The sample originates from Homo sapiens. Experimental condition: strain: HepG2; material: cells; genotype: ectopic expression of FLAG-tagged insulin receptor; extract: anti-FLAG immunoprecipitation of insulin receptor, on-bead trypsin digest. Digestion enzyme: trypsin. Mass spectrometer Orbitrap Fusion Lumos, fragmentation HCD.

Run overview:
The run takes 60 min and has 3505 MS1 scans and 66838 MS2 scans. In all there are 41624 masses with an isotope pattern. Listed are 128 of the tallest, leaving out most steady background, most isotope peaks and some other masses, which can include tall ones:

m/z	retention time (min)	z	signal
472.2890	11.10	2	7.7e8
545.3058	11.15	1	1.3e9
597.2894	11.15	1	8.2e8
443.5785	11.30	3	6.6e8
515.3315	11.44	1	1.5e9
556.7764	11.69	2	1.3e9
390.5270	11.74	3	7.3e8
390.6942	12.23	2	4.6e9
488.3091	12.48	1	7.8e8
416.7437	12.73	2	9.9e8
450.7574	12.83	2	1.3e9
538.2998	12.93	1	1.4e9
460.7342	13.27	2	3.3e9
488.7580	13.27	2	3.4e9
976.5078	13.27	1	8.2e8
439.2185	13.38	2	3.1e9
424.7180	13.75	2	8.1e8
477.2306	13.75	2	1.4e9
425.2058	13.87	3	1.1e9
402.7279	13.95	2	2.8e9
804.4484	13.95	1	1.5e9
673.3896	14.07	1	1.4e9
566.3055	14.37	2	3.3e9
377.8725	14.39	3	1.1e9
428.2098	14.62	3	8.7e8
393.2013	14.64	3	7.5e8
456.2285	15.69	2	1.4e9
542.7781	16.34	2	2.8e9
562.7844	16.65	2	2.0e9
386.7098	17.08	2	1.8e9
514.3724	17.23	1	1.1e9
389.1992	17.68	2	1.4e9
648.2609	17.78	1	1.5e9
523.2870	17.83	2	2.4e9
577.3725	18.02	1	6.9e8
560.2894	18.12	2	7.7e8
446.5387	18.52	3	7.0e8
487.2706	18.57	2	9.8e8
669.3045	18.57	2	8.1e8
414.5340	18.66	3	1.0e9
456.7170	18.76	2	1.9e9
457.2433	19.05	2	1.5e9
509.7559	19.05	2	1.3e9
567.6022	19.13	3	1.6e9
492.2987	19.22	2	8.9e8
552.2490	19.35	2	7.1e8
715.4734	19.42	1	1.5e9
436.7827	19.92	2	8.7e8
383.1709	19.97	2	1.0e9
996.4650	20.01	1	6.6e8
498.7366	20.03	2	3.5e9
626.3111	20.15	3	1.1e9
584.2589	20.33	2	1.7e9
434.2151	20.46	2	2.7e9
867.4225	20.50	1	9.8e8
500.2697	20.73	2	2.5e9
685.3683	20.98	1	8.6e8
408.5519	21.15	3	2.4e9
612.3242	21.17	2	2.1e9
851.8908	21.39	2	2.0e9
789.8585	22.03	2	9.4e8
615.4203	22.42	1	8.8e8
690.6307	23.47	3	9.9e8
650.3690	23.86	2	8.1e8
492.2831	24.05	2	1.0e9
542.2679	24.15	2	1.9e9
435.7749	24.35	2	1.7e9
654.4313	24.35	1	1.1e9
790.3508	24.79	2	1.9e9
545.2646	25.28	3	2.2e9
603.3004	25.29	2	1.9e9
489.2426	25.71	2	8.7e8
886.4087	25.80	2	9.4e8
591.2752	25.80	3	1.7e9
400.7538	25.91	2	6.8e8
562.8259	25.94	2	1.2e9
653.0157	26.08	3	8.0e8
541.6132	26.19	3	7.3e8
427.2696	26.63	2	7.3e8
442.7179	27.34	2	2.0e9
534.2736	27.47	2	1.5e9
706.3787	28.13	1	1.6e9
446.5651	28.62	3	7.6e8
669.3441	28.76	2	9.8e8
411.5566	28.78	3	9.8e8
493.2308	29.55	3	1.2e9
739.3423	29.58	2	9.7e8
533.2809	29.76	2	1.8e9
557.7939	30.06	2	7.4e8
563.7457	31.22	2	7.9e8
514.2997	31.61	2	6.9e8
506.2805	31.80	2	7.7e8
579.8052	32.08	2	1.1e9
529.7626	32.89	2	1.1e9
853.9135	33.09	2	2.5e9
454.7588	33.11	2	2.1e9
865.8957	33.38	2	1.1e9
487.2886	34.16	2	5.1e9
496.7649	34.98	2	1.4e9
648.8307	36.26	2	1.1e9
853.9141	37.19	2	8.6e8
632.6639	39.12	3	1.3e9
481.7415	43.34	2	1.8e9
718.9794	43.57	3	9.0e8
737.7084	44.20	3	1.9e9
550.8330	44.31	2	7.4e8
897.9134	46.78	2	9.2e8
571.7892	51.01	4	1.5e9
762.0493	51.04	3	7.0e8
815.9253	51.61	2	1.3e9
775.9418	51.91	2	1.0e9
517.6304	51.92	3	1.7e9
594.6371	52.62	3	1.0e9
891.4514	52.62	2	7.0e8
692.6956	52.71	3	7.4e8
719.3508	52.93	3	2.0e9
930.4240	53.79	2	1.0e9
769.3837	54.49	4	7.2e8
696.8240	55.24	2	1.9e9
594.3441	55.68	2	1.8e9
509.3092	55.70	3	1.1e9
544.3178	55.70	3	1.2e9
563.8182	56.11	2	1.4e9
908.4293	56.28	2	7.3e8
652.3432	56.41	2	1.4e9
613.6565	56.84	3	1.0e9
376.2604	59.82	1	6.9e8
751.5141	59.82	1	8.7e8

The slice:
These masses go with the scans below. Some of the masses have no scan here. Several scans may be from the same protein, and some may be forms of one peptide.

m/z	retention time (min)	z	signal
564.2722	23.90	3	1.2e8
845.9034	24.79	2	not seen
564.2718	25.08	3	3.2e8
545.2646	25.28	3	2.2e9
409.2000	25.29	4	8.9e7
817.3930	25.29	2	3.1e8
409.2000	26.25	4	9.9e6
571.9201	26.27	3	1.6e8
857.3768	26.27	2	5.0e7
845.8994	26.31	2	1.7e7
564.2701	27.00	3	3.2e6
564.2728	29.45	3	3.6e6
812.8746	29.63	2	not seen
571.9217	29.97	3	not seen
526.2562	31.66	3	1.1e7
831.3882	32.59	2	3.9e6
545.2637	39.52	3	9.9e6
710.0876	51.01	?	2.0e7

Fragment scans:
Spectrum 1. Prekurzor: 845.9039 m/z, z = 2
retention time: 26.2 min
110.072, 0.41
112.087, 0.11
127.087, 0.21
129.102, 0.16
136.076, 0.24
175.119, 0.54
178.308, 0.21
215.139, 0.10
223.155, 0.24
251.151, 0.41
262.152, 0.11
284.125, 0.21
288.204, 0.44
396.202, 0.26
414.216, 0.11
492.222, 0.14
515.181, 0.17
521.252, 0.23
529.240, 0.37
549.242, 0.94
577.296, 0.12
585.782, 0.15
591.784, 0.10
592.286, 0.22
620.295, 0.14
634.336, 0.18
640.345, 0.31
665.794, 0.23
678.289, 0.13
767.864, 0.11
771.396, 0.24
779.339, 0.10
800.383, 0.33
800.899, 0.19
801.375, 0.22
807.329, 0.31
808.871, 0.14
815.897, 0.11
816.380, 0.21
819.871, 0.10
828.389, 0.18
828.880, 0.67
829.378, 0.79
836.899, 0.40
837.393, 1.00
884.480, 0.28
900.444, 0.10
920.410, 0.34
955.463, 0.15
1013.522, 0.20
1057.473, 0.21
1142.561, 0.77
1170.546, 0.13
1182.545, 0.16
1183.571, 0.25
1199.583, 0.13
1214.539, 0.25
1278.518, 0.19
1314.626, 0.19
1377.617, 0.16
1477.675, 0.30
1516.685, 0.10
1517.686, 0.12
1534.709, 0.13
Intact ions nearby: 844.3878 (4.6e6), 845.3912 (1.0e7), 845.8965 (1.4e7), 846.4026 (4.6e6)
Interpreted peaks: 175.119 [y1 +R] | 262.152 [y2 +S] | 521.252 [y4 +C[Carbamidomethyl]V] | 634.336 [y5 +L] | 771.396 [y6 +H] | 884.480 [y7 +L] | 1013.522 [y8 +E] | 1142.561 [y9 +E] | 1314.626 [y10 +D[Carbamidomethyl]] | 1534.709 [y12 +YG] | 549.242 [b4] | 678.289 [b5 +E] | 807.329 [b6 +E] | 920.410 [b7 +L] | 1057.473 [b8 +H] | 529.240 [b8^2+] | 585.782 [b9^2+ +L] | 665.794 [b10^2+ +C[Carbamidomethyl]] | 1516.685 [b12 +VS] | 1517.686 [y12-NH3] | 779.339 [a6] | 836.899 [parent-H2O^2+] | 837.393 [parent-NH3^2+] | 223.155 [int. LH-CO] | 251.151 [int. LH] | 110.072 [immonium H] | 112.087 [immonium R-NH3] | 136.076 [immonium Y]
Leading candidate: RYGD[Carbamidomethyl]EELHLC[Carbamidomethyl]VSR, weak, 60% / [Carbamidomethyl]-RYGDEELHLC[Carbamidomethyl]VSR, very weak, 5% / RYGDE[Carbamidomethyl]ELHLC[Carbamidomethyl]VSR, very weak, 5% / none of these, very weak, 30%
The doubt is over which residue is modified.
Source protein: Insulin receptor (INSR, P06213), if the peptide is right

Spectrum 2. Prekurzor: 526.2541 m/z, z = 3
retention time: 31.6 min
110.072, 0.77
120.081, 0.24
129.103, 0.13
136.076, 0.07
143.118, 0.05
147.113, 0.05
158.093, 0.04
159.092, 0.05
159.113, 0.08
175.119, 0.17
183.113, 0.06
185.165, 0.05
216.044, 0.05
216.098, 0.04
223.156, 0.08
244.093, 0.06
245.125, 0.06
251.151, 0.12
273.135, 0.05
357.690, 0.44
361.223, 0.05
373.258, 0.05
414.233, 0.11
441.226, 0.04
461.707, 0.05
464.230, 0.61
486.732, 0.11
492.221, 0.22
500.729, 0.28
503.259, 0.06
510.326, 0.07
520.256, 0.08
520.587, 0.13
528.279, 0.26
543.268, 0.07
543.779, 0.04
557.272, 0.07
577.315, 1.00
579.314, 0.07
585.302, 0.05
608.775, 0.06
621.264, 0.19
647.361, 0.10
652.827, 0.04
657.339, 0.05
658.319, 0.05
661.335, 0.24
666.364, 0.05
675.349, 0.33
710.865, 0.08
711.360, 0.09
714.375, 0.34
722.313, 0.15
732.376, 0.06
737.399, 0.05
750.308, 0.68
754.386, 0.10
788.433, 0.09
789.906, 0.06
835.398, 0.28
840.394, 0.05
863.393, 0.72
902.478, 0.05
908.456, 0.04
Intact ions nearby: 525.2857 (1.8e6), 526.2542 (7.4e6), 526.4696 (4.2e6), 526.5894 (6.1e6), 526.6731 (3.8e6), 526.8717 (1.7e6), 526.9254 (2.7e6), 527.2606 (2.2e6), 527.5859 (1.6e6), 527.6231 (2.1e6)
Interpreted peaks: 175.119 [y1 +R] | 361.223 [y3 +VS] | 464.230 [y4 +C] | 577.315 [y5 +L] | 714.375 [y6 +H] | 357.690 [y6^2+] | 414.233 [y7^2+ +L] | 492.221 [b4] | 621.264 [b5 +E] | 750.308 [b6 +E] | 863.393 [b7 +L] | 500.729 [b8^2+ +H] | 557.272 [b9^2+ +L] | 608.775 [b10^2+ +C] | 158.093 [y1-NH3] | 245.125 [y2-NH3] | 722.313 [a6] | 835.398 [a7] | 520.256 [parent-H2O^3+] | 520.587 [parent-NH3^3+] | 223.156 [int. LH-CO] | 251.151 [int. LH] | 110.072 [immonium H] | 136.076 [immonium Y]
Leading candidate: RYGDEELHLCVSR, very strong, 99%
Source protein: Insulin receptor (INSR, P06213)

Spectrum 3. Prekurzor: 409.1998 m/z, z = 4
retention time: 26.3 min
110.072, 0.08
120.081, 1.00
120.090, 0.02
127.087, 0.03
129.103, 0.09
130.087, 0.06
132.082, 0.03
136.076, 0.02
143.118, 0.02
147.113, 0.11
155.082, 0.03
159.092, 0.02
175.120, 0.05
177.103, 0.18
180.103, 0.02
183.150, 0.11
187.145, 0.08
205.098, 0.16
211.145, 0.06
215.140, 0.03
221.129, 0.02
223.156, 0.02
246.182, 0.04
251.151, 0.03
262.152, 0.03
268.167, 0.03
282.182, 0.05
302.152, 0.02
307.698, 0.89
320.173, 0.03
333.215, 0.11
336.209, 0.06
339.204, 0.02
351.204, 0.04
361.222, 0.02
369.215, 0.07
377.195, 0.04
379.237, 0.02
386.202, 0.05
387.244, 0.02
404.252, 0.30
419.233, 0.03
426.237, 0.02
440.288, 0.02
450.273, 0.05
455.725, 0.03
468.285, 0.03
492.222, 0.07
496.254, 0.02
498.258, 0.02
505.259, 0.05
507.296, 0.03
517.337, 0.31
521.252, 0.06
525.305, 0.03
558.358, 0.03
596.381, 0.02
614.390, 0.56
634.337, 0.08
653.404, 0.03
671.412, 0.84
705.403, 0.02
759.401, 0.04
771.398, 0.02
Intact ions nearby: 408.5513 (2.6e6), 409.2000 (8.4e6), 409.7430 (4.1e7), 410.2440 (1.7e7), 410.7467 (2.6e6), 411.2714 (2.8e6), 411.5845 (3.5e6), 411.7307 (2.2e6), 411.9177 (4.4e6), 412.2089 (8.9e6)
Against scan 2, the neutral mass is about 57.03 Da heavier. Shared peaks include scan 2's b4, y1 and y3. Shifted by that mass, divided by the ion's charge: scan 2's y4 to 521.252, y5 to 634.337, y6 to 771.398, y6^2+ to 386.202.
Interpreted peaks: 175.120 [y1 +R] | 262.152 [y2 +S] | 361.222 [y3 +V] | 521.252 [y4 +C[Carbamidomethyl]] | 634.337 [y5 +L] | 771.398 [y6 +H] | 386.202 [y6^2+] | 320.173 [b2 +RY] | 377.195 [b3 +G] | 492.222 [b4 +D] | 498.258 [y8-H2O^2+] | 110.072 [immonium H] | 136.076 [immonium Y]
Leading candidate: RYGDEELHLC[Carbamidomethyl]VSR, strong, 90%
Source protein: Insulin receptor (INSR, P06213)

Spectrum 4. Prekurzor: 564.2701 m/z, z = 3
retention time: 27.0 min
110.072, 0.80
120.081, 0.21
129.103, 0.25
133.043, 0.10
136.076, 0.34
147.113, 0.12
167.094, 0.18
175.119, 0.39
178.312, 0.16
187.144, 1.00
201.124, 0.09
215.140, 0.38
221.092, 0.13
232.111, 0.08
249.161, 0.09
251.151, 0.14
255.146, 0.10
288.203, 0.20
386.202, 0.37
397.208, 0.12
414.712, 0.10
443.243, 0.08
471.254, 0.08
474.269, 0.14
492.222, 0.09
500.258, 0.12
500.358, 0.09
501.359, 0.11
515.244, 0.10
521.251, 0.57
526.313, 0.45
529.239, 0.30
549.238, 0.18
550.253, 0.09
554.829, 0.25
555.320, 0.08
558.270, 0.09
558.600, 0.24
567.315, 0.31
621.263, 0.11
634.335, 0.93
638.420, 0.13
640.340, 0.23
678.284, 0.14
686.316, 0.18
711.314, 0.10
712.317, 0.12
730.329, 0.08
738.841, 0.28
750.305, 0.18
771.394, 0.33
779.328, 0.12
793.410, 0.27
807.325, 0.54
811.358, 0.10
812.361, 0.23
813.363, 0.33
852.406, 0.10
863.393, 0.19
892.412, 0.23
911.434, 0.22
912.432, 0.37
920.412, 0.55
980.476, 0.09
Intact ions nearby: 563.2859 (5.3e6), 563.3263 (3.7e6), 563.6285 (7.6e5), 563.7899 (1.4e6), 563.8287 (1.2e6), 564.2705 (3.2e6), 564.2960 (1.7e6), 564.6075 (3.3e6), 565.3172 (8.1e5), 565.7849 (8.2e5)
Interpreted peaks: 175.119 [y1 +R] | 521.251 [y4 +C[Carbamidomethyl]VS] | 634.335 [y5 +L] | 771.394 [y6 +H] | 386.202 [y6^2+] | 686.316 [y11^2+] | 549.238 [b4] | 678.284 [b5 +E] | 807.325 [b6 +E] | 920.412 [b7 +L] | 529.239 [b8^2+ +H] | 779.328 [a6] | 892.412 [a7] | 558.270 [parent-H2O^3+] | 558.600 [parent-NH3^3+] | 221.092 [int. YG] | 251.151 [int. LH] | 110.072 [immonium H] | 133.043 [immonium C(cam)] | 136.076 [immonium Y]
Leading candidate: RYGD[Carbamidomethyl]EELHLC[Carbamidomethyl]VSR, very weak, 30% / RYGDE[Carbamidomethyl]ELHLC[Carbamidomethyl]VSR, very weak, 20% / RYGDEE[Carbamidomethyl]LHLC[Carbamidomethyl]VSR, very weak, 15% / none of these, very weak, 35%
The doubt is over which residue is modified.
Source protein: Insulin receptor (INSR, P06213), if the peptide is right

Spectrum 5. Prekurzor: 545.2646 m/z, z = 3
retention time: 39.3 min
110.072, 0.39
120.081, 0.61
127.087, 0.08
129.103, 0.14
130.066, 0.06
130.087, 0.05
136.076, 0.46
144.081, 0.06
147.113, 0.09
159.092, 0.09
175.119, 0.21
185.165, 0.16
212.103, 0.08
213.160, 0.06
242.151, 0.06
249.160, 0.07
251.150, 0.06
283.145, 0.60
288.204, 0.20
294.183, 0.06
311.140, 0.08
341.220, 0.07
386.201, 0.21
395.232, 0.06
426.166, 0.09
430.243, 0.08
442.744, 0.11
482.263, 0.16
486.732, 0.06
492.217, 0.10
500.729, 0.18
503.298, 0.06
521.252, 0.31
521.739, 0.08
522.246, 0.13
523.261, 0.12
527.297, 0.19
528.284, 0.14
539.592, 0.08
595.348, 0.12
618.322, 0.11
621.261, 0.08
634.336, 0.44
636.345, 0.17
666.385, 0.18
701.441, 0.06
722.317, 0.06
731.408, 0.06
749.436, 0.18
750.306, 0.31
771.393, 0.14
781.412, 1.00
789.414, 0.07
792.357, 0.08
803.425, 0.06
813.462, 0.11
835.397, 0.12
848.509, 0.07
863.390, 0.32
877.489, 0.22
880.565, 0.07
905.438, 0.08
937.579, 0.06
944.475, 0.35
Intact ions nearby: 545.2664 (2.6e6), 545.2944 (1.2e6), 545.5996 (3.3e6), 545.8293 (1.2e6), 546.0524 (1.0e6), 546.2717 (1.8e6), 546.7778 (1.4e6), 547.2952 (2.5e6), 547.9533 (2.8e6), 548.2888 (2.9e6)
Same neutral mass as scan 3, in a different charge state, but 13 min later. Shared peaks include scan 3's b4, y1, y4, y5, y6 and y6^2+.
Interpreted peaks: 175.119 [y1 +R] | 521.252 [y4 +C[Carbamidomethyl]VS] | 634.336 [y5 +L] | 771.393 [y6 +H] | 386.201 [y6^2+] | 442.744 [y7^2+ +L] | 492.217 [b4] | 621.261 [b5 +E] | 311.140 [b5^2+] | 750.306 [b6 +E] | 863.390 [b7 +L] | 500.729 [b8^2+ +H] | 722.317 [a6] | 835.397 [a7] | 539.592 [parent-NH3^3+] | 110.072 [immonium H] | 136.076 [immonium Y]
Leading candidate: RYGDEELHLC[Carbamidomethyl]VSR, very strong, 99%
Source protein: Insulin receptor (INSR, P06213)

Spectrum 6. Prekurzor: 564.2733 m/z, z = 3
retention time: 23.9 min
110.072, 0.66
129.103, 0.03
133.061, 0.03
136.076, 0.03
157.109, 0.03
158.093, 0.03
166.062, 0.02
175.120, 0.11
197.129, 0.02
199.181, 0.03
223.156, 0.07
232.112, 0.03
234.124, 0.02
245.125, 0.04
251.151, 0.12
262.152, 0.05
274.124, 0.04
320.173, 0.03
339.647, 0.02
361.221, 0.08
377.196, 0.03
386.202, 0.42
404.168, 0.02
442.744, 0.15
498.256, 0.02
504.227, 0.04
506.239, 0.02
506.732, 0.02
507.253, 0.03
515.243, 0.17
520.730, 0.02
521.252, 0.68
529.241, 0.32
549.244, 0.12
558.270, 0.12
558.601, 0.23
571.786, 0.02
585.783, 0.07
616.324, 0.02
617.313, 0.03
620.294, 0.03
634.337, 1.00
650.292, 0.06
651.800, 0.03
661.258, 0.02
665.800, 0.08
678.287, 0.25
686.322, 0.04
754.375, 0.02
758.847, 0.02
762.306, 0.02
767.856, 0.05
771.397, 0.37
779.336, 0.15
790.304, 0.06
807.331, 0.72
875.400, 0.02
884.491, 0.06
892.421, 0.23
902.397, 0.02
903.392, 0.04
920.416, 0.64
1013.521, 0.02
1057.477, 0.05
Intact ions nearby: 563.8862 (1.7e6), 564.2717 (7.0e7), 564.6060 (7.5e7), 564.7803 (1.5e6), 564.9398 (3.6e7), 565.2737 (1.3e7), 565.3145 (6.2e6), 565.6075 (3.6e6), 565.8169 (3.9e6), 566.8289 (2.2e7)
Compared with scan 5, this peptide measures about 57.03 Da heavier. Recurring here: scan 5's y1, y4, y5, y6, y6^2+ and y7^2+. Shifted by that mass, divided by the ion's charge: that scan's b4 to 549.244, b5 to 678.287, b5^2+ to 339.647, b6 to 807.331, b7 to 920.416.
Interpreted peaks: 175.120 [y1 +R] | 262.152 [y2 +S] | 361.221 [y3 +V] | 521.252 [y4 +C[Carbamidomethyl]] | 634.337 [y5 +L] | 771.397 [y6 +H] | 386.202 [y6^2+] | 442.744 [y7^2+ +L] | 1013.521 [y8 +E] | 571.786 [y9^2+ +E] | 686.322 [y11^2+ +GD[Carbamidomethyl]] | 767.856 [y12^2+ +Y] | 320.173 [b2 +RY] | 377.196 [b3 +G] | 549.244 [b4 +D[Carbamidomethyl]] | 678.287 [b5 +E] | 339.647 [b5^2+] | 807.331 [b6 +E] | 404.168 [b6^2+] | 920.416 [b7 +L] | 1057.477 [b8 +H] | 529.241 [b8^2+] | 585.783 [b9^2+ +L] | 665.800 [b10^2+ +C[Carbamidomethyl]] | 758.847 [b12^2+ +VS] | 157.109 [y1-H2O] | 158.093 [y1-NH3] | 245.125 [y2-NH3] | 504.227 [y4-NH3] | 616.324 [y5-H2O] | 617.313 [y5-NH3] | 754.375 [y6-NH3] | 498.256 [y8-H2O^2+] | 661.258 [b5-NH3] | 790.304 [b6-NH3] | 902.397 [b7-H2O] | 903.392 [b7-NH3] | 520.730 [b8-NH3^2+] | 650.292 [a5] | 779.336 [a6] | 892.421 [a7] | 558.270 [parent-H2O^3+] | 558.601 [parent-NH3^3+] | 223.156 [int. LH-CO] | 251.151 [int. LH] | 274.124 [int. LC[Carbamidomethyl]] | 110.072 [immonium H] | 136.076 [immonium Y]
Leading candidate: RYGD[Carbamidomethyl]EELHLC[Carbamidomethyl]VSR, moderate, 75% / none of these, very weak, 25%
Source protein: Insulin receptor (INSR, P06213), if the peptide is right

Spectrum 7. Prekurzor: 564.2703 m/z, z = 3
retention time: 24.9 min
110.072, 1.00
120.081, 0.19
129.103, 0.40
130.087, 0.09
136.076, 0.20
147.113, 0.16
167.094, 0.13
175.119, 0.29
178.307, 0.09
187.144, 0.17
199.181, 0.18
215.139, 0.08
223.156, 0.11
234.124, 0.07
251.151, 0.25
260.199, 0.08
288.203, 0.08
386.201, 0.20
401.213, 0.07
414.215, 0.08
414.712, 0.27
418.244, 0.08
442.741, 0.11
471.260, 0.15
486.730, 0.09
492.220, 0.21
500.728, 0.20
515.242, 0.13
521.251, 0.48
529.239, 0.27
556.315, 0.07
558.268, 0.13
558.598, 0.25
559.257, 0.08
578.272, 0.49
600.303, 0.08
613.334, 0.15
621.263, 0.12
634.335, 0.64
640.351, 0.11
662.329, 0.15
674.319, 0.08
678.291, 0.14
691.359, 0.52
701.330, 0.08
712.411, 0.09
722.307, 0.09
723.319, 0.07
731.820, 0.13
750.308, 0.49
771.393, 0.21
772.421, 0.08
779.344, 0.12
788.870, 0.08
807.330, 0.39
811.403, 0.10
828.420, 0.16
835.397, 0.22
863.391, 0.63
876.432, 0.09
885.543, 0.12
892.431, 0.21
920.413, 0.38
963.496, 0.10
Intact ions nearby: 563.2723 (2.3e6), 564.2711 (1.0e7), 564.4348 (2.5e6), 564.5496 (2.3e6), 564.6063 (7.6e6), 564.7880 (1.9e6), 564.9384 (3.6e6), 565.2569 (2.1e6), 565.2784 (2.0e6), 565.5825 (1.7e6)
Interpreted peaks: 175.119 [y1 +R] | 521.251 [y4 +C[Carbamidomethyl]VS] | 634.335 [y5 +L] | 771.393 [y6 +H] | 386.201 [y6^2+] | 442.741 [y7^2+ +L] | 600.303 [y9^2+ +EE[Carbamidomethyl]] | 492.220 [b4] | 621.263 [b5 +E] | 807.330 [b6 +E[Carbamidomethyl]] | 920.413 [b7 +L] | 529.239 [b8^2+ +H] | 558.268 [parent-H2O^3+] | 558.598 [parent-NH3^3+] | 110.072 [immonium H] | 136.076 [immonium Y]
Leading candidate: RYGDEE[Carbamidomethyl]LHLC[Carbamidomethyl]VSR, very weak, 25% / RYGDEELH[Carbamidomethyl]LC[Carbamidomethyl]VSR, very weak, 20% / RYGDE[Carbamidomethyl]ELHLC[Carbamidomethyl]VSR, very weak, 10% / none of these, weak, 45%
The doubt is over which residue is modified.
Source protein: Insulin receptor (INSR, P06213), if the peptide is right

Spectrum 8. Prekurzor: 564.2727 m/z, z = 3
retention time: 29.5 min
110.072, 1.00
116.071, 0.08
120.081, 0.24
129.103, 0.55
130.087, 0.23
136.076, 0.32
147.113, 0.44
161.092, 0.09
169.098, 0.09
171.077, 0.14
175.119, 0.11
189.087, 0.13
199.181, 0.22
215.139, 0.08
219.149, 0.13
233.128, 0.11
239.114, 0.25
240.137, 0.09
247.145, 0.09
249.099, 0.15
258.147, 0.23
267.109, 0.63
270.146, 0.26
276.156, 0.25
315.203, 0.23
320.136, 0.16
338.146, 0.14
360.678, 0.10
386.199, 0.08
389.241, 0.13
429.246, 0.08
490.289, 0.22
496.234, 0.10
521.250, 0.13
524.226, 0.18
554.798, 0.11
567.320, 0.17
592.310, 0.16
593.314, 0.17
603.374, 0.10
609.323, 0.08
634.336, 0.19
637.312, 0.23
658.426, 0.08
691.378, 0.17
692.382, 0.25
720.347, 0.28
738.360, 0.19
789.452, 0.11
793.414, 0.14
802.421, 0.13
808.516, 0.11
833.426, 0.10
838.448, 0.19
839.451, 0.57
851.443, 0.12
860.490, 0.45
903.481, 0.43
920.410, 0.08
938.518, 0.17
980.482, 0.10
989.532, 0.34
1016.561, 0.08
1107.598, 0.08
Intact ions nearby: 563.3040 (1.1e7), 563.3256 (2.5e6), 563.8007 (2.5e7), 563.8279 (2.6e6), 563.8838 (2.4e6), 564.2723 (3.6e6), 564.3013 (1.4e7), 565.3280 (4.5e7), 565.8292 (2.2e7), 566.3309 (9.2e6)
Interpreted peaks: 175.119 [y1 +R] | 521.250 [y4 +C[Carbamidomethyl]VS] | 634.336 [y5 +L] | 386.199 [y6^2+ +H] | 920.410 [b7] | 110.072 [immonium H] | 136.076 [immonium Y]
Leading candidate: RYGD[Carbamidomethyl]EELHLC[Carbamidomethyl]VSR, very weak, 15% / RYGDEE[Carbamidomethyl]LHLC[Carbamidomethyl]VSR, very weak, 10% / RYGDE[Carbamidomethyl]ELHLC[Carbamidomethyl]VSR, very weak, 10% / [Carbamidomethyl]-RYGDEELHLC[Carbamidomethyl]VSR, very weak, 5% / none of these, weak, 60%
The doubt is over which residue is modified.
Source protein: Insulin receptor (INSR, P06213), if the peptide is right

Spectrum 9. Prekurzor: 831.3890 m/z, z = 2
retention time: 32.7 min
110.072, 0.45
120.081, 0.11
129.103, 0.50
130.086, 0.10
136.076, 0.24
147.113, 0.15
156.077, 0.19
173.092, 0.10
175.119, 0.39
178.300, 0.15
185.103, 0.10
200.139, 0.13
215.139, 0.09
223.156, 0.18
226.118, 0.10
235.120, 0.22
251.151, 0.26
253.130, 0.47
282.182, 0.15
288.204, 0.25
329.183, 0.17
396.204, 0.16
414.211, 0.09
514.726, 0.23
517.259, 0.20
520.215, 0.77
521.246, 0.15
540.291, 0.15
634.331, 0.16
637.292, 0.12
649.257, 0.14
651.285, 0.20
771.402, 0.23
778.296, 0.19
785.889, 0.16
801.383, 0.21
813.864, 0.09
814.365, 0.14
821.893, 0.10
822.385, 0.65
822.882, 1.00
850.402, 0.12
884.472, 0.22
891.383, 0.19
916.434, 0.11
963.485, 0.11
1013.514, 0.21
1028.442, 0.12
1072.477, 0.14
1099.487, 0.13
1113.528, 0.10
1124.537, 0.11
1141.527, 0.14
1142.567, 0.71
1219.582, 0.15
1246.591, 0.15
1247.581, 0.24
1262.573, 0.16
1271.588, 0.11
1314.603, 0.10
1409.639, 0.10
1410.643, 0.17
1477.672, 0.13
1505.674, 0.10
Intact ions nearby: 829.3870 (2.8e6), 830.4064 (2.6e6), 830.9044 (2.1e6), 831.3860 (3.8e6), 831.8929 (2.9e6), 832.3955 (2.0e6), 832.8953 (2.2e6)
Compared with scan 5, this peptide measures about 27.99 Da heavier. Shared peaks include that scan's y1, y4, y5 and y6. Moved by the same mass, divided by the ion's charge: that scan's b4 to 520.215, b5 to 649.257, b6 to 778.296, b7 to 891.383, b8^2+ to 514.726.
Interpreted peaks: 175.119 [y1 +R] | 521.246 [y4 +C[Carbamidomethyl]VS] | 634.331 [y5 +L] | 771.402 [y6 +H] | 884.472 [y7 +L] | 1013.514 [y8 +E] | 1142.567 [y9 +E] | 1314.603 [y11 +GD] | 1477.672 [y12 +Y] | 185.103 [b1 +[Formyl]-R] | 520.215 [b4 +YGD] | 649.257 [b5 +E] | 778.296 [b6 +E] | 891.383 [b7 +L] | 1028.442 [b8 +H] | 514.726 [b8^2+] | 1141.527 [b9 +L] | 651.285 [b10^2+ +C[Carbamidomethyl]] | 1124.537 [y9-H2O] | 1113.528 [a9] | 822.385 [parent-H2O^2+] | 822.882 [parent-NH3^2+] | 223.156 [int. LH-CO] | 251.151 [int. LH] | 110.072 [immonium H] | 136.076 [immonium Y]
Leading candidate: [Formyl]-RYGDEELHLC[Carbamidomethyl]VSR, strong, 85% / none of these, very weak, 15%
Source protein: Insulin receptor (INSR, P06213)

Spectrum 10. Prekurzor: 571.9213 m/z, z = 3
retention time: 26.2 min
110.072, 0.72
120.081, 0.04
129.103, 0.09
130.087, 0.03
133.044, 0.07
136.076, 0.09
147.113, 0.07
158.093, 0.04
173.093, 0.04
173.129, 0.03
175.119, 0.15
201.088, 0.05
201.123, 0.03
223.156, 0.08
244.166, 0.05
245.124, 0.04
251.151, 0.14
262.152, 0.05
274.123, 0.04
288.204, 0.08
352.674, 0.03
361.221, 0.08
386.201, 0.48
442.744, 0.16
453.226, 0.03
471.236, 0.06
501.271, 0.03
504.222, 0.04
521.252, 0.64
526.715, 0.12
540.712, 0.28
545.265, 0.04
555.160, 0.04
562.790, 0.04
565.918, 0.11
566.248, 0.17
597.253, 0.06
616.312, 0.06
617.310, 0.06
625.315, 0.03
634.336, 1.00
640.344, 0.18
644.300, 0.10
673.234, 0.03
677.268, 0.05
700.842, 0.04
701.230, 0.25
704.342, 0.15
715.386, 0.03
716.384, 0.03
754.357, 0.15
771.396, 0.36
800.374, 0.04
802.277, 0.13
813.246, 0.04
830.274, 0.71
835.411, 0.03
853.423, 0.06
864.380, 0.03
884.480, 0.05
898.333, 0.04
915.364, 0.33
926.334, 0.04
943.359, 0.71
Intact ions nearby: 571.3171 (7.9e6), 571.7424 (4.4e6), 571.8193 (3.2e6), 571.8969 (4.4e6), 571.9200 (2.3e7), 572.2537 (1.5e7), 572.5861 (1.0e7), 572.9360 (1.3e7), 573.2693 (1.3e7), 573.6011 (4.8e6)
Against scan 5, this peptide measures about 79.97 Da heavier. Recurring here: that scan's y1, y4, y5, y6, y6^2+ and y7^2+. Shifted by that mass, divided by the ion's charge: scan 5's b5 to 701.230, b6 to 830.274, b7 to 943.359, b8^2+ to 540.712.
Interpreted peaks: 175.119 [y1 +R] | 262.152 [y2 +S] | 361.221 [y3 +V] | 521.252 [y4 +C[Carbamidomethyl]] | 634.336 [y5 +L] | 771.396 [y6 +H] | 386.201 [y6^2+] | 884.480 [y7 +L] | 442.744 [y7^2+] | 701.230 [b5] | 830.274 [b6 +E] | 943.359 [b7 +L] | 540.712 [b8^2+ +H] | 597.253 [b9^2+ +L] | 677.268 [b10^2+ +C[Carbamidomethyl]] | 158.093 [y1-NH3] | 245.124 [y2-NH3] | 504.222 [y4-NH3] | 617.310 [y5-NH3] | 555.160 [b4-NH3] | 813.246 [b6-NH3] | 926.334 [b7-NH3] | 673.234 [a5] | 802.277 [a6] | 915.364 [a7] | 565.918 [parent-H2O^3+] | 566.248 [parent-NH3^3+] | 223.156 [int. LH-CO] | 251.151 [int. LH] | 274.123 [int. LC[Carbamidomethyl]] | 110.072 [immonium H] | 133.044 [immonium C(cam)] | 136.076 [immonium Y]
Leading candidate: RY[Phospho]GDEELHLC[Carbamidomethyl]VSR, very strong, 99%
Source protein: Insulin receptor (INSR, P06213)

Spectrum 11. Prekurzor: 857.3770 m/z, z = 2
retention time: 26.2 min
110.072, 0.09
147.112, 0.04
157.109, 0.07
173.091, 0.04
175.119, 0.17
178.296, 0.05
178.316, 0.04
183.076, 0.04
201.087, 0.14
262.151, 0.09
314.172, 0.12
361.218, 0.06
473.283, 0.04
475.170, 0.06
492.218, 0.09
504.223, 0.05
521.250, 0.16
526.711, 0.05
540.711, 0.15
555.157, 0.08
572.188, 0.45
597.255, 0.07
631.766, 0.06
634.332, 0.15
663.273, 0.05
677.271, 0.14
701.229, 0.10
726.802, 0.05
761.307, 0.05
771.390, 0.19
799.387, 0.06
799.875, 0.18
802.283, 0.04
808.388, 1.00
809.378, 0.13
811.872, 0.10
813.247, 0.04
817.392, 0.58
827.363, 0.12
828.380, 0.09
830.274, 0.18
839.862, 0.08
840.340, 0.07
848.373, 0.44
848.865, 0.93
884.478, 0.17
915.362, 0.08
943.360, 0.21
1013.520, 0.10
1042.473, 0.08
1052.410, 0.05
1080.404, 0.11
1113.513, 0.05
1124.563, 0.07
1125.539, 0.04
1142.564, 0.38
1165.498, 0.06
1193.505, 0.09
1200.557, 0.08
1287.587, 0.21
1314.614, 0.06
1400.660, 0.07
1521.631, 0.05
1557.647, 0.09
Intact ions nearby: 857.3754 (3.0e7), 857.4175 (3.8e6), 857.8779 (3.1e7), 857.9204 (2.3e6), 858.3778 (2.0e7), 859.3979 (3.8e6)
The same neutral mass as scan 10, at another charge and at about the same time. Recurring here: that scan's b10^2+, y1, y2, y3, y4, y5, y6 and y7.
Interpreted peaks: 175.119 [y1 +R] | 262.151 [y2 +S] | 361.218 [y3 +V] | 521.250 [y4 +C[Carbamidomethyl]] | 634.332 [y5 +L] | 771.390 [y6 +H] | 884.478 [y7 +L] | 1013.520 [y8 +E] | 1142.564 [y9 +E] | 1314.614 [y11 +GD] | 1557.647 [y12 +Y[Phospho]] | 572.188 [b4] | 701.229 [b5 +E] | 830.274 [b6 +E] | 943.360 [b7 +L] | 1080.404 [b8 +H] | 540.711 [b8^2+] | 1193.505 [b9 +L] | 597.255 [b9^2+] | 677.271 [b10^2+ +C[Carbamidomethyl]] | 726.802 [b11^2+ +V] | 157.109 [y1-H2O] | 504.223 [y4-NH3] | 1124.563 [y9-H2O] | 1125.539 [y9-NH3] | 555.157 [b4-NH3] | 813.247 [b6-NH3] | 1521.631 [b12-H2O] | 761.307 [b12-H2O^2+] | 802.283 [a6] | 915.362 [a7] | 1165.498 [a9] | 808.388 [parent-H3PO4^2+] | 848.373 [parent-H2O^2+] | 848.865 [parent-NH3^2+] | 110.072 [immonium H]
Leading candidate: RY[Phospho]GDEELHLC[Carbamidomethyl]VSR, very strong, 99%
Source protein: Insulin receptor (INSR, P06213)

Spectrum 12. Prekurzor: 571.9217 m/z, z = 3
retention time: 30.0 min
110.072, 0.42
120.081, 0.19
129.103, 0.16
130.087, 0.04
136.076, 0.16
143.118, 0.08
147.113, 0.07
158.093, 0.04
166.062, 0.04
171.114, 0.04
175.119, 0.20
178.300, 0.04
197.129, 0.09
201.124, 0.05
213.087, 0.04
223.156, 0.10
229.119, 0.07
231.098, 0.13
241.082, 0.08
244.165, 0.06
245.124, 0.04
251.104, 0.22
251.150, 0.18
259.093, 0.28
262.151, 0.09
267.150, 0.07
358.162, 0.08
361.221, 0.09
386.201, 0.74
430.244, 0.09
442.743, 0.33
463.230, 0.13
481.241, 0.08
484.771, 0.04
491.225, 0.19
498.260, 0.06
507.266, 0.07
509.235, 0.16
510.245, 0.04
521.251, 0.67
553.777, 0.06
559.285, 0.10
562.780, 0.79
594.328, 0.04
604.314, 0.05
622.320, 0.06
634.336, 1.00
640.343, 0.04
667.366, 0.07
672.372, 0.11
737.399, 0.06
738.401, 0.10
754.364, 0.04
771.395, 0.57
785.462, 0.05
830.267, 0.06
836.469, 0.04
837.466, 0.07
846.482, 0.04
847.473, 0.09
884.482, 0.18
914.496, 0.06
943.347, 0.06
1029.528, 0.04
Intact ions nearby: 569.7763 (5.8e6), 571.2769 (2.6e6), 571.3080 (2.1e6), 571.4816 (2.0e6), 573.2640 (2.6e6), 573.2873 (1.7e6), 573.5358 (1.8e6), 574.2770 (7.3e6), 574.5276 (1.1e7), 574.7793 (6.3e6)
Same precursor as scan 10, but 4 min later. The peaks in common include that scan's y2, y3, y4, y5, y6, y6^2+, y7 and y7^2+.
Interpreted peaks: 175.119 [y1 +R] | 262.151 [y2 +S] | 361.221 [y3 +V] | 521.251 [y4 +C[Carbamidomethyl]] | 634.336 [y5 +L] | 771.395 [y6 +H] | 386.201 [y6^2+] | 884.482 [y7 +L] | 442.743 [y7^2+] | 507.266 [y8^2+ +E] | 830.267 [b6] | 158.093 [y1-NH3] | 245.124 [y2-NH3] | 754.364 [y6-NH3] | 498.260 [y8-H2O^2+] | 562.780 [y9-H2O^2+] | 223.156 [int. LH-CO] | 231.098 [int. EE-CO] | 241.082 [int. EE-H2O] | 251.150 [int. LH] | 259.093 [int. EE] | 509.235 [int. EELH] | 110.072 [immonium H] | 136.076 [immonium Y]
Leading candidate: RY[Phospho]GDEELHLC[Carbamidomethyl]VSR, strong, 95%
Source protein: Insulin receptor (INSR, P06213)

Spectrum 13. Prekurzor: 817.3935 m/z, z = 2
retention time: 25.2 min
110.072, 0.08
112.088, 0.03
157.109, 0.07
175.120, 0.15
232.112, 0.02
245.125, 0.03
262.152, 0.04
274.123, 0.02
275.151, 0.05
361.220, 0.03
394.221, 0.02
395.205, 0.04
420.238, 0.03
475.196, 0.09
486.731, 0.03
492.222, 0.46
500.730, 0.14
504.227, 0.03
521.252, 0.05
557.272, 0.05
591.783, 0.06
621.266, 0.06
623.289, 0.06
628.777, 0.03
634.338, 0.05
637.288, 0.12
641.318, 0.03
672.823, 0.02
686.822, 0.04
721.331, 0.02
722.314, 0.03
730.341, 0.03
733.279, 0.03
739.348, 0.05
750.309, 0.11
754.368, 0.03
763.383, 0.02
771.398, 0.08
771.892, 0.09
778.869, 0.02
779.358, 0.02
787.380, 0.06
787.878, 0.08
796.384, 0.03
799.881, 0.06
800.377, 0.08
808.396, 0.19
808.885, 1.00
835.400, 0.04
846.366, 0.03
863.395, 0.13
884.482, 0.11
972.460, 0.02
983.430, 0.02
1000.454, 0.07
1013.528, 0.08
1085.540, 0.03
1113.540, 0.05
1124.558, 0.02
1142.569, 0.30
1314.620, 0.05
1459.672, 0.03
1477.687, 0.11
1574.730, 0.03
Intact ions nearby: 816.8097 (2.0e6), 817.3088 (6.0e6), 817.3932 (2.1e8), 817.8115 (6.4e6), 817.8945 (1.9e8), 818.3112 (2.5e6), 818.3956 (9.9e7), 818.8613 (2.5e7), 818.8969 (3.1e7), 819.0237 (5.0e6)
Same neutral mass as scan 5, at another charge, but 14 min earlier. Shared peaks include scan 5's b5, b6, b7, b8^2+, y1, y4, y5 and y6.
Interpreted peaks: 175.120 [y1 +R] | 262.152 [y2 +S] | 361.220 [y3 +V] | 521.252 [y4 +C[Carbamidomethyl]] | 634.338 [y5 +L] | 771.398 [y6 +H] | 884.482 [y7 +L] | 1013.528 [y8 +E] | 1142.569 [y9 +E] | 1314.620 [y11 +GD] | 1477.687 [y12 +Y] | 739.348 [y12^2+] | 492.222 [b4] | 621.266 [b5 +E] | 750.309 [b6 +E] | 863.395 [b7 +L] | 1000.454 [b8 +H] | 500.730 [b8^2+] | 1113.540 [b9 +L] | 557.272 [b9^2+] | 637.288 [b10^2+ +C[Carbamidomethyl]] | 686.822 [b11^2+ +V] | 1459.672 [b12 +S] | 730.341 [b12^2+] | 157.109 [y1-H2O] | 245.125 [y2-NH3] | 504.227 [y4-NH3] | 754.368 [y6-NH3] | 1124.558 [y9-H2O] | 475.196 [b4-NH3] | 733.279 [b6-NH3] | 846.366 [b7-NH3] | 983.430 [b8-NH3] | 628.777 [b10-NH3^2+] | 721.331 [b12-H2O^2+] | 722.314 [a6] | 835.400 [a7] | 972.460 [a8] | 1085.540 [a9] | 808.396 [parent-H2O^2+] | 808.885 [parent-NH3^2+] | 274.123 [int. LC[Carbamidomethyl]] | 110.072 [immonium H] | 112.088 [immonium R-NH3]
Leading candidate: RYGDEELHLC[Carbamidomethyl]VSR, very strong, 99%
Source protein: Insulin receptor (INSR, P06213)

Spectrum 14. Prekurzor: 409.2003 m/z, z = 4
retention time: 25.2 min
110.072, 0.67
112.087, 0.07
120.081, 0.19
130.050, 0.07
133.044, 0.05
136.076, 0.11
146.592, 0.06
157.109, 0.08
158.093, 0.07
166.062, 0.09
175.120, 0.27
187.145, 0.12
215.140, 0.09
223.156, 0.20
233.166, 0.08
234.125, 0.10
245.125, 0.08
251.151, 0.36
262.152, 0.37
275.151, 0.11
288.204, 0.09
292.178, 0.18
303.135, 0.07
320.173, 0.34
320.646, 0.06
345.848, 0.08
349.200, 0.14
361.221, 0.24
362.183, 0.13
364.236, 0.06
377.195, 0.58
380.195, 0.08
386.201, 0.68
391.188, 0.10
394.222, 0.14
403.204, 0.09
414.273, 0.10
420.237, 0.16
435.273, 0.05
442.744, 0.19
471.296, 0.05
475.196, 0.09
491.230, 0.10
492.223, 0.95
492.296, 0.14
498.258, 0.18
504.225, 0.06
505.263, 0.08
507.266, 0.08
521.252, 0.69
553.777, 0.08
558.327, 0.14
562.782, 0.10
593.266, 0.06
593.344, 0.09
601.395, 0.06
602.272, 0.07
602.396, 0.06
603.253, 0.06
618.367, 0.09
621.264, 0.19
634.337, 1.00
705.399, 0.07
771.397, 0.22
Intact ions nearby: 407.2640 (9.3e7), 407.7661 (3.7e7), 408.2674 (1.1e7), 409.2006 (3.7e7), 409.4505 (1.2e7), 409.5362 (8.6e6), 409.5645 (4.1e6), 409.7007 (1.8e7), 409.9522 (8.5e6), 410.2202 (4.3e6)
Same neutral mass as scan 5, at another charge, but 14 min earlier. Recurring here: scan 5's b4, b5, y1, y4, y5, y6, y6^2+ and y7^2+.
Interpreted peaks: 175.120 [y1 +R] | 262.152 [y2 +S] | 361.221 [y3 +V] | 521.252 [y4 +C[Carbamidomethyl]] | 634.337 [y5 +L] | 771.397 [y6 +H] | 386.201 [y6^2+] | 442.744 [y7^2+ +L] | 507.266 [y8^2+ +E] | 320.173 [b2 +RY] | 377.195 [b3 +G] | 492.223 [b4 +D] | 621.264 [b5 +E] | 157.109 [y1-H2O] | 158.093 [y1-NH3] | 245.125 [y2-NH3] | 504.225 [y4-NH3] | 498.258 [y8-H2O^2+] | 562.782 [y9-H2O^2+] | 475.196 [b4-NH3] | 603.253 [b5-H2O] | 292.178 [a2] | 349.200 [a3] | 593.266 [a5] | 223.156 [int. LH-CO] | 251.151 [int. LH] | 362.183 [int. ELH-H2O] | 364.236 [int. LHL] | 380.195 [int. ELH] | 110.072 [immonium H] | 112.087 [immonium R-NH3] | 133.044 [immonium C(cam)] | 136.076 [immonium Y]
Leading candidate: RYGDEELHLC[Carbamidomethyl]VSR, very strong, 99%
Source protein: Insulin receptor (INSR, P06213)

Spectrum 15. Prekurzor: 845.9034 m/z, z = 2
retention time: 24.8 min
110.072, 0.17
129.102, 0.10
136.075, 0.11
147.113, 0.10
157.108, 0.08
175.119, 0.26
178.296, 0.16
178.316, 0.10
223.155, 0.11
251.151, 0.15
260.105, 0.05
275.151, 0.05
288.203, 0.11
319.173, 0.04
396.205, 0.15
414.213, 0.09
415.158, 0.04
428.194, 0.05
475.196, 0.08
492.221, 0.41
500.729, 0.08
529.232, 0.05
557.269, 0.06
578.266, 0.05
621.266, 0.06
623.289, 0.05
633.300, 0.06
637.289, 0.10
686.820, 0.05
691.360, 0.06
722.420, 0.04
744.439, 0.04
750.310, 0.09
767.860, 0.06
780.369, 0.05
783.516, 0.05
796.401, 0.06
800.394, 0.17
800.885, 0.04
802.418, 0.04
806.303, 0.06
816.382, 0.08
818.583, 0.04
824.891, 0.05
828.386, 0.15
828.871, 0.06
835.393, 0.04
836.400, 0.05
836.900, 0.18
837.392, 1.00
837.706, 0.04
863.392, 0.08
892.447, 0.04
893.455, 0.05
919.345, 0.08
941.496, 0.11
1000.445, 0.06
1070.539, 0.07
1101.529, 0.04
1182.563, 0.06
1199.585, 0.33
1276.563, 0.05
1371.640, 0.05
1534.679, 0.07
Interpreted peaks: none made
Leading candidate: none found

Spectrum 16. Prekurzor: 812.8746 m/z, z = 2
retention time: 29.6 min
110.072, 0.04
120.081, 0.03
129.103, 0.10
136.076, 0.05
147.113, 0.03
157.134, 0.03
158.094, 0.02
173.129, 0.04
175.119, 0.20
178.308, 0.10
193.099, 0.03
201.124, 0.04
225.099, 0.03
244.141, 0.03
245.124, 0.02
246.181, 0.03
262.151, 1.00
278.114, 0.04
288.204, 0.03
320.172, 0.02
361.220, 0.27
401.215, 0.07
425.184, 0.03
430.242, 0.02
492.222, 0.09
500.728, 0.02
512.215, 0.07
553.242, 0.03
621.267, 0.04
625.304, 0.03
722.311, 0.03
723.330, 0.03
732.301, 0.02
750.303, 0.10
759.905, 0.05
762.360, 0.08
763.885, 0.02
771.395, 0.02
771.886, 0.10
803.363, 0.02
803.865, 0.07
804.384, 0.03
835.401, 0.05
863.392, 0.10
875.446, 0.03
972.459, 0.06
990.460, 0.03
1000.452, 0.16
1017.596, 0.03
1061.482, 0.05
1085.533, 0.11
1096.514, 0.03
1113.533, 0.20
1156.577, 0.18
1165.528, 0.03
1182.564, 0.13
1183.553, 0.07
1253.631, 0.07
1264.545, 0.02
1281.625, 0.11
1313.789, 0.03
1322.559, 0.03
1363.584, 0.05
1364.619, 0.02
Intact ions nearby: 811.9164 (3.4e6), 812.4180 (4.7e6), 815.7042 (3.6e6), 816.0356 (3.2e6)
Compared with scan 3, the neutral mass is about 9.04 Da lighter. Recurring here: scan 3's b2, b4, y1, y2 and y3. Moved by the same mass: that scan's y4 to 512.215, y5 to 625.304, y6 to 762.360.
Interpreted peaks: 175.119 [y1 +R] | 262.151 [y2 +S] | 361.220 [y3 +V] | 512.215 [y4 +C[Trioxidation]] | 625.304 [y5 +L] | 762.360 [y6 +H] | 875.446 [y7 +L] | 320.172 [b2 +RY] | 492.222 [b4 +GD] | 621.267 [b5 +E] | 750.303 [b6 +E] | 863.392 [b7 +L] | 1000.452 [b8 +H] | 500.728 [b8^2+] | 1113.533 [b9 +L] | 1264.545 [b10 +C[Trioxidation]] | 1363.584 [b11 +V] | 158.094 [y1-NH3] | 244.141 [y2-H2O] | 245.124 [y2-NH3] | 732.301 [b6-H2O] | 1096.514 [b9-NH3] | 722.311 [a6] | 835.401 [a7] | 972.459 [a8] | 1085.533 [a9] | 803.865 [parent-H2O^2+] | 110.072 [immonium H] | 136.076 [immonium Y]
Leading candidate: RYGDEELHLC[Trioxidation]VSR, strong, 90%
Source protein: Insulin receptor (INSR, P06213)

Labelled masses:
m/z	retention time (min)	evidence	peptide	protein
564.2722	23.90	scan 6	RYGD[Carbamidomethyl]EELHLC[Carbamidomethyl]VSR (uncertain)	INSR, if the peptide is right
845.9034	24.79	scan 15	unknown	-
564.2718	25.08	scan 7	RYGDEE[Carbamidomethyl]LHLC[Carbamidomethyl]VSR (only a guess)	INSR, if the peptide is right
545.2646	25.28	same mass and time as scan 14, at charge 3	RYGDEELHLC[Carbamidomethyl]VSR	INSR
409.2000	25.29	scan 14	RYGDEELHLC[Carbamidomethyl]VSR	INSR
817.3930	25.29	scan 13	RYGDEELHLC[Carbamidomethyl]VSR	INSR
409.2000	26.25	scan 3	RYGDEELHLC[Carbamidomethyl]VSR	INSR
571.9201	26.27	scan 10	RY[Phospho]GDEELHLC[Carbamidomethyl]VSR	INSR
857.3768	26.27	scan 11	RY[Phospho]GDEELHLC[Carbamidomethyl]VSR	INSR
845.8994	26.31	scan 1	RYGD[Carbamidomethyl]EELHLC[Carbamidomethyl]VSR (uncertain)	INSR, if the peptide is right
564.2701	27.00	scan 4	RYGD[Carbamidomethyl]EELHLC[Carbamidomethyl]VSR (only a guess)	INSR, if the peptide is right
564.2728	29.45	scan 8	RYGD[Carbamidomethyl]EELHLC[Carbamidomethyl]VSR (only a guess)	INSR, if the peptide is right
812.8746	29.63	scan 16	RYGDEELHLC[Trioxidation]VSR	INSR
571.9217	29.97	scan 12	RY[Phospho]GDEELHLC[Carbamidomethyl]VSR	INSR
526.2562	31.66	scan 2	RYGDEELHLCVSR	INSR
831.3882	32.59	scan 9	[Formyl]-RYGDEELHLC[Carbamidomethyl]VSR	INSR
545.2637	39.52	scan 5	RYGDEELHLC[Carbamidomethyl]VSR	INSR
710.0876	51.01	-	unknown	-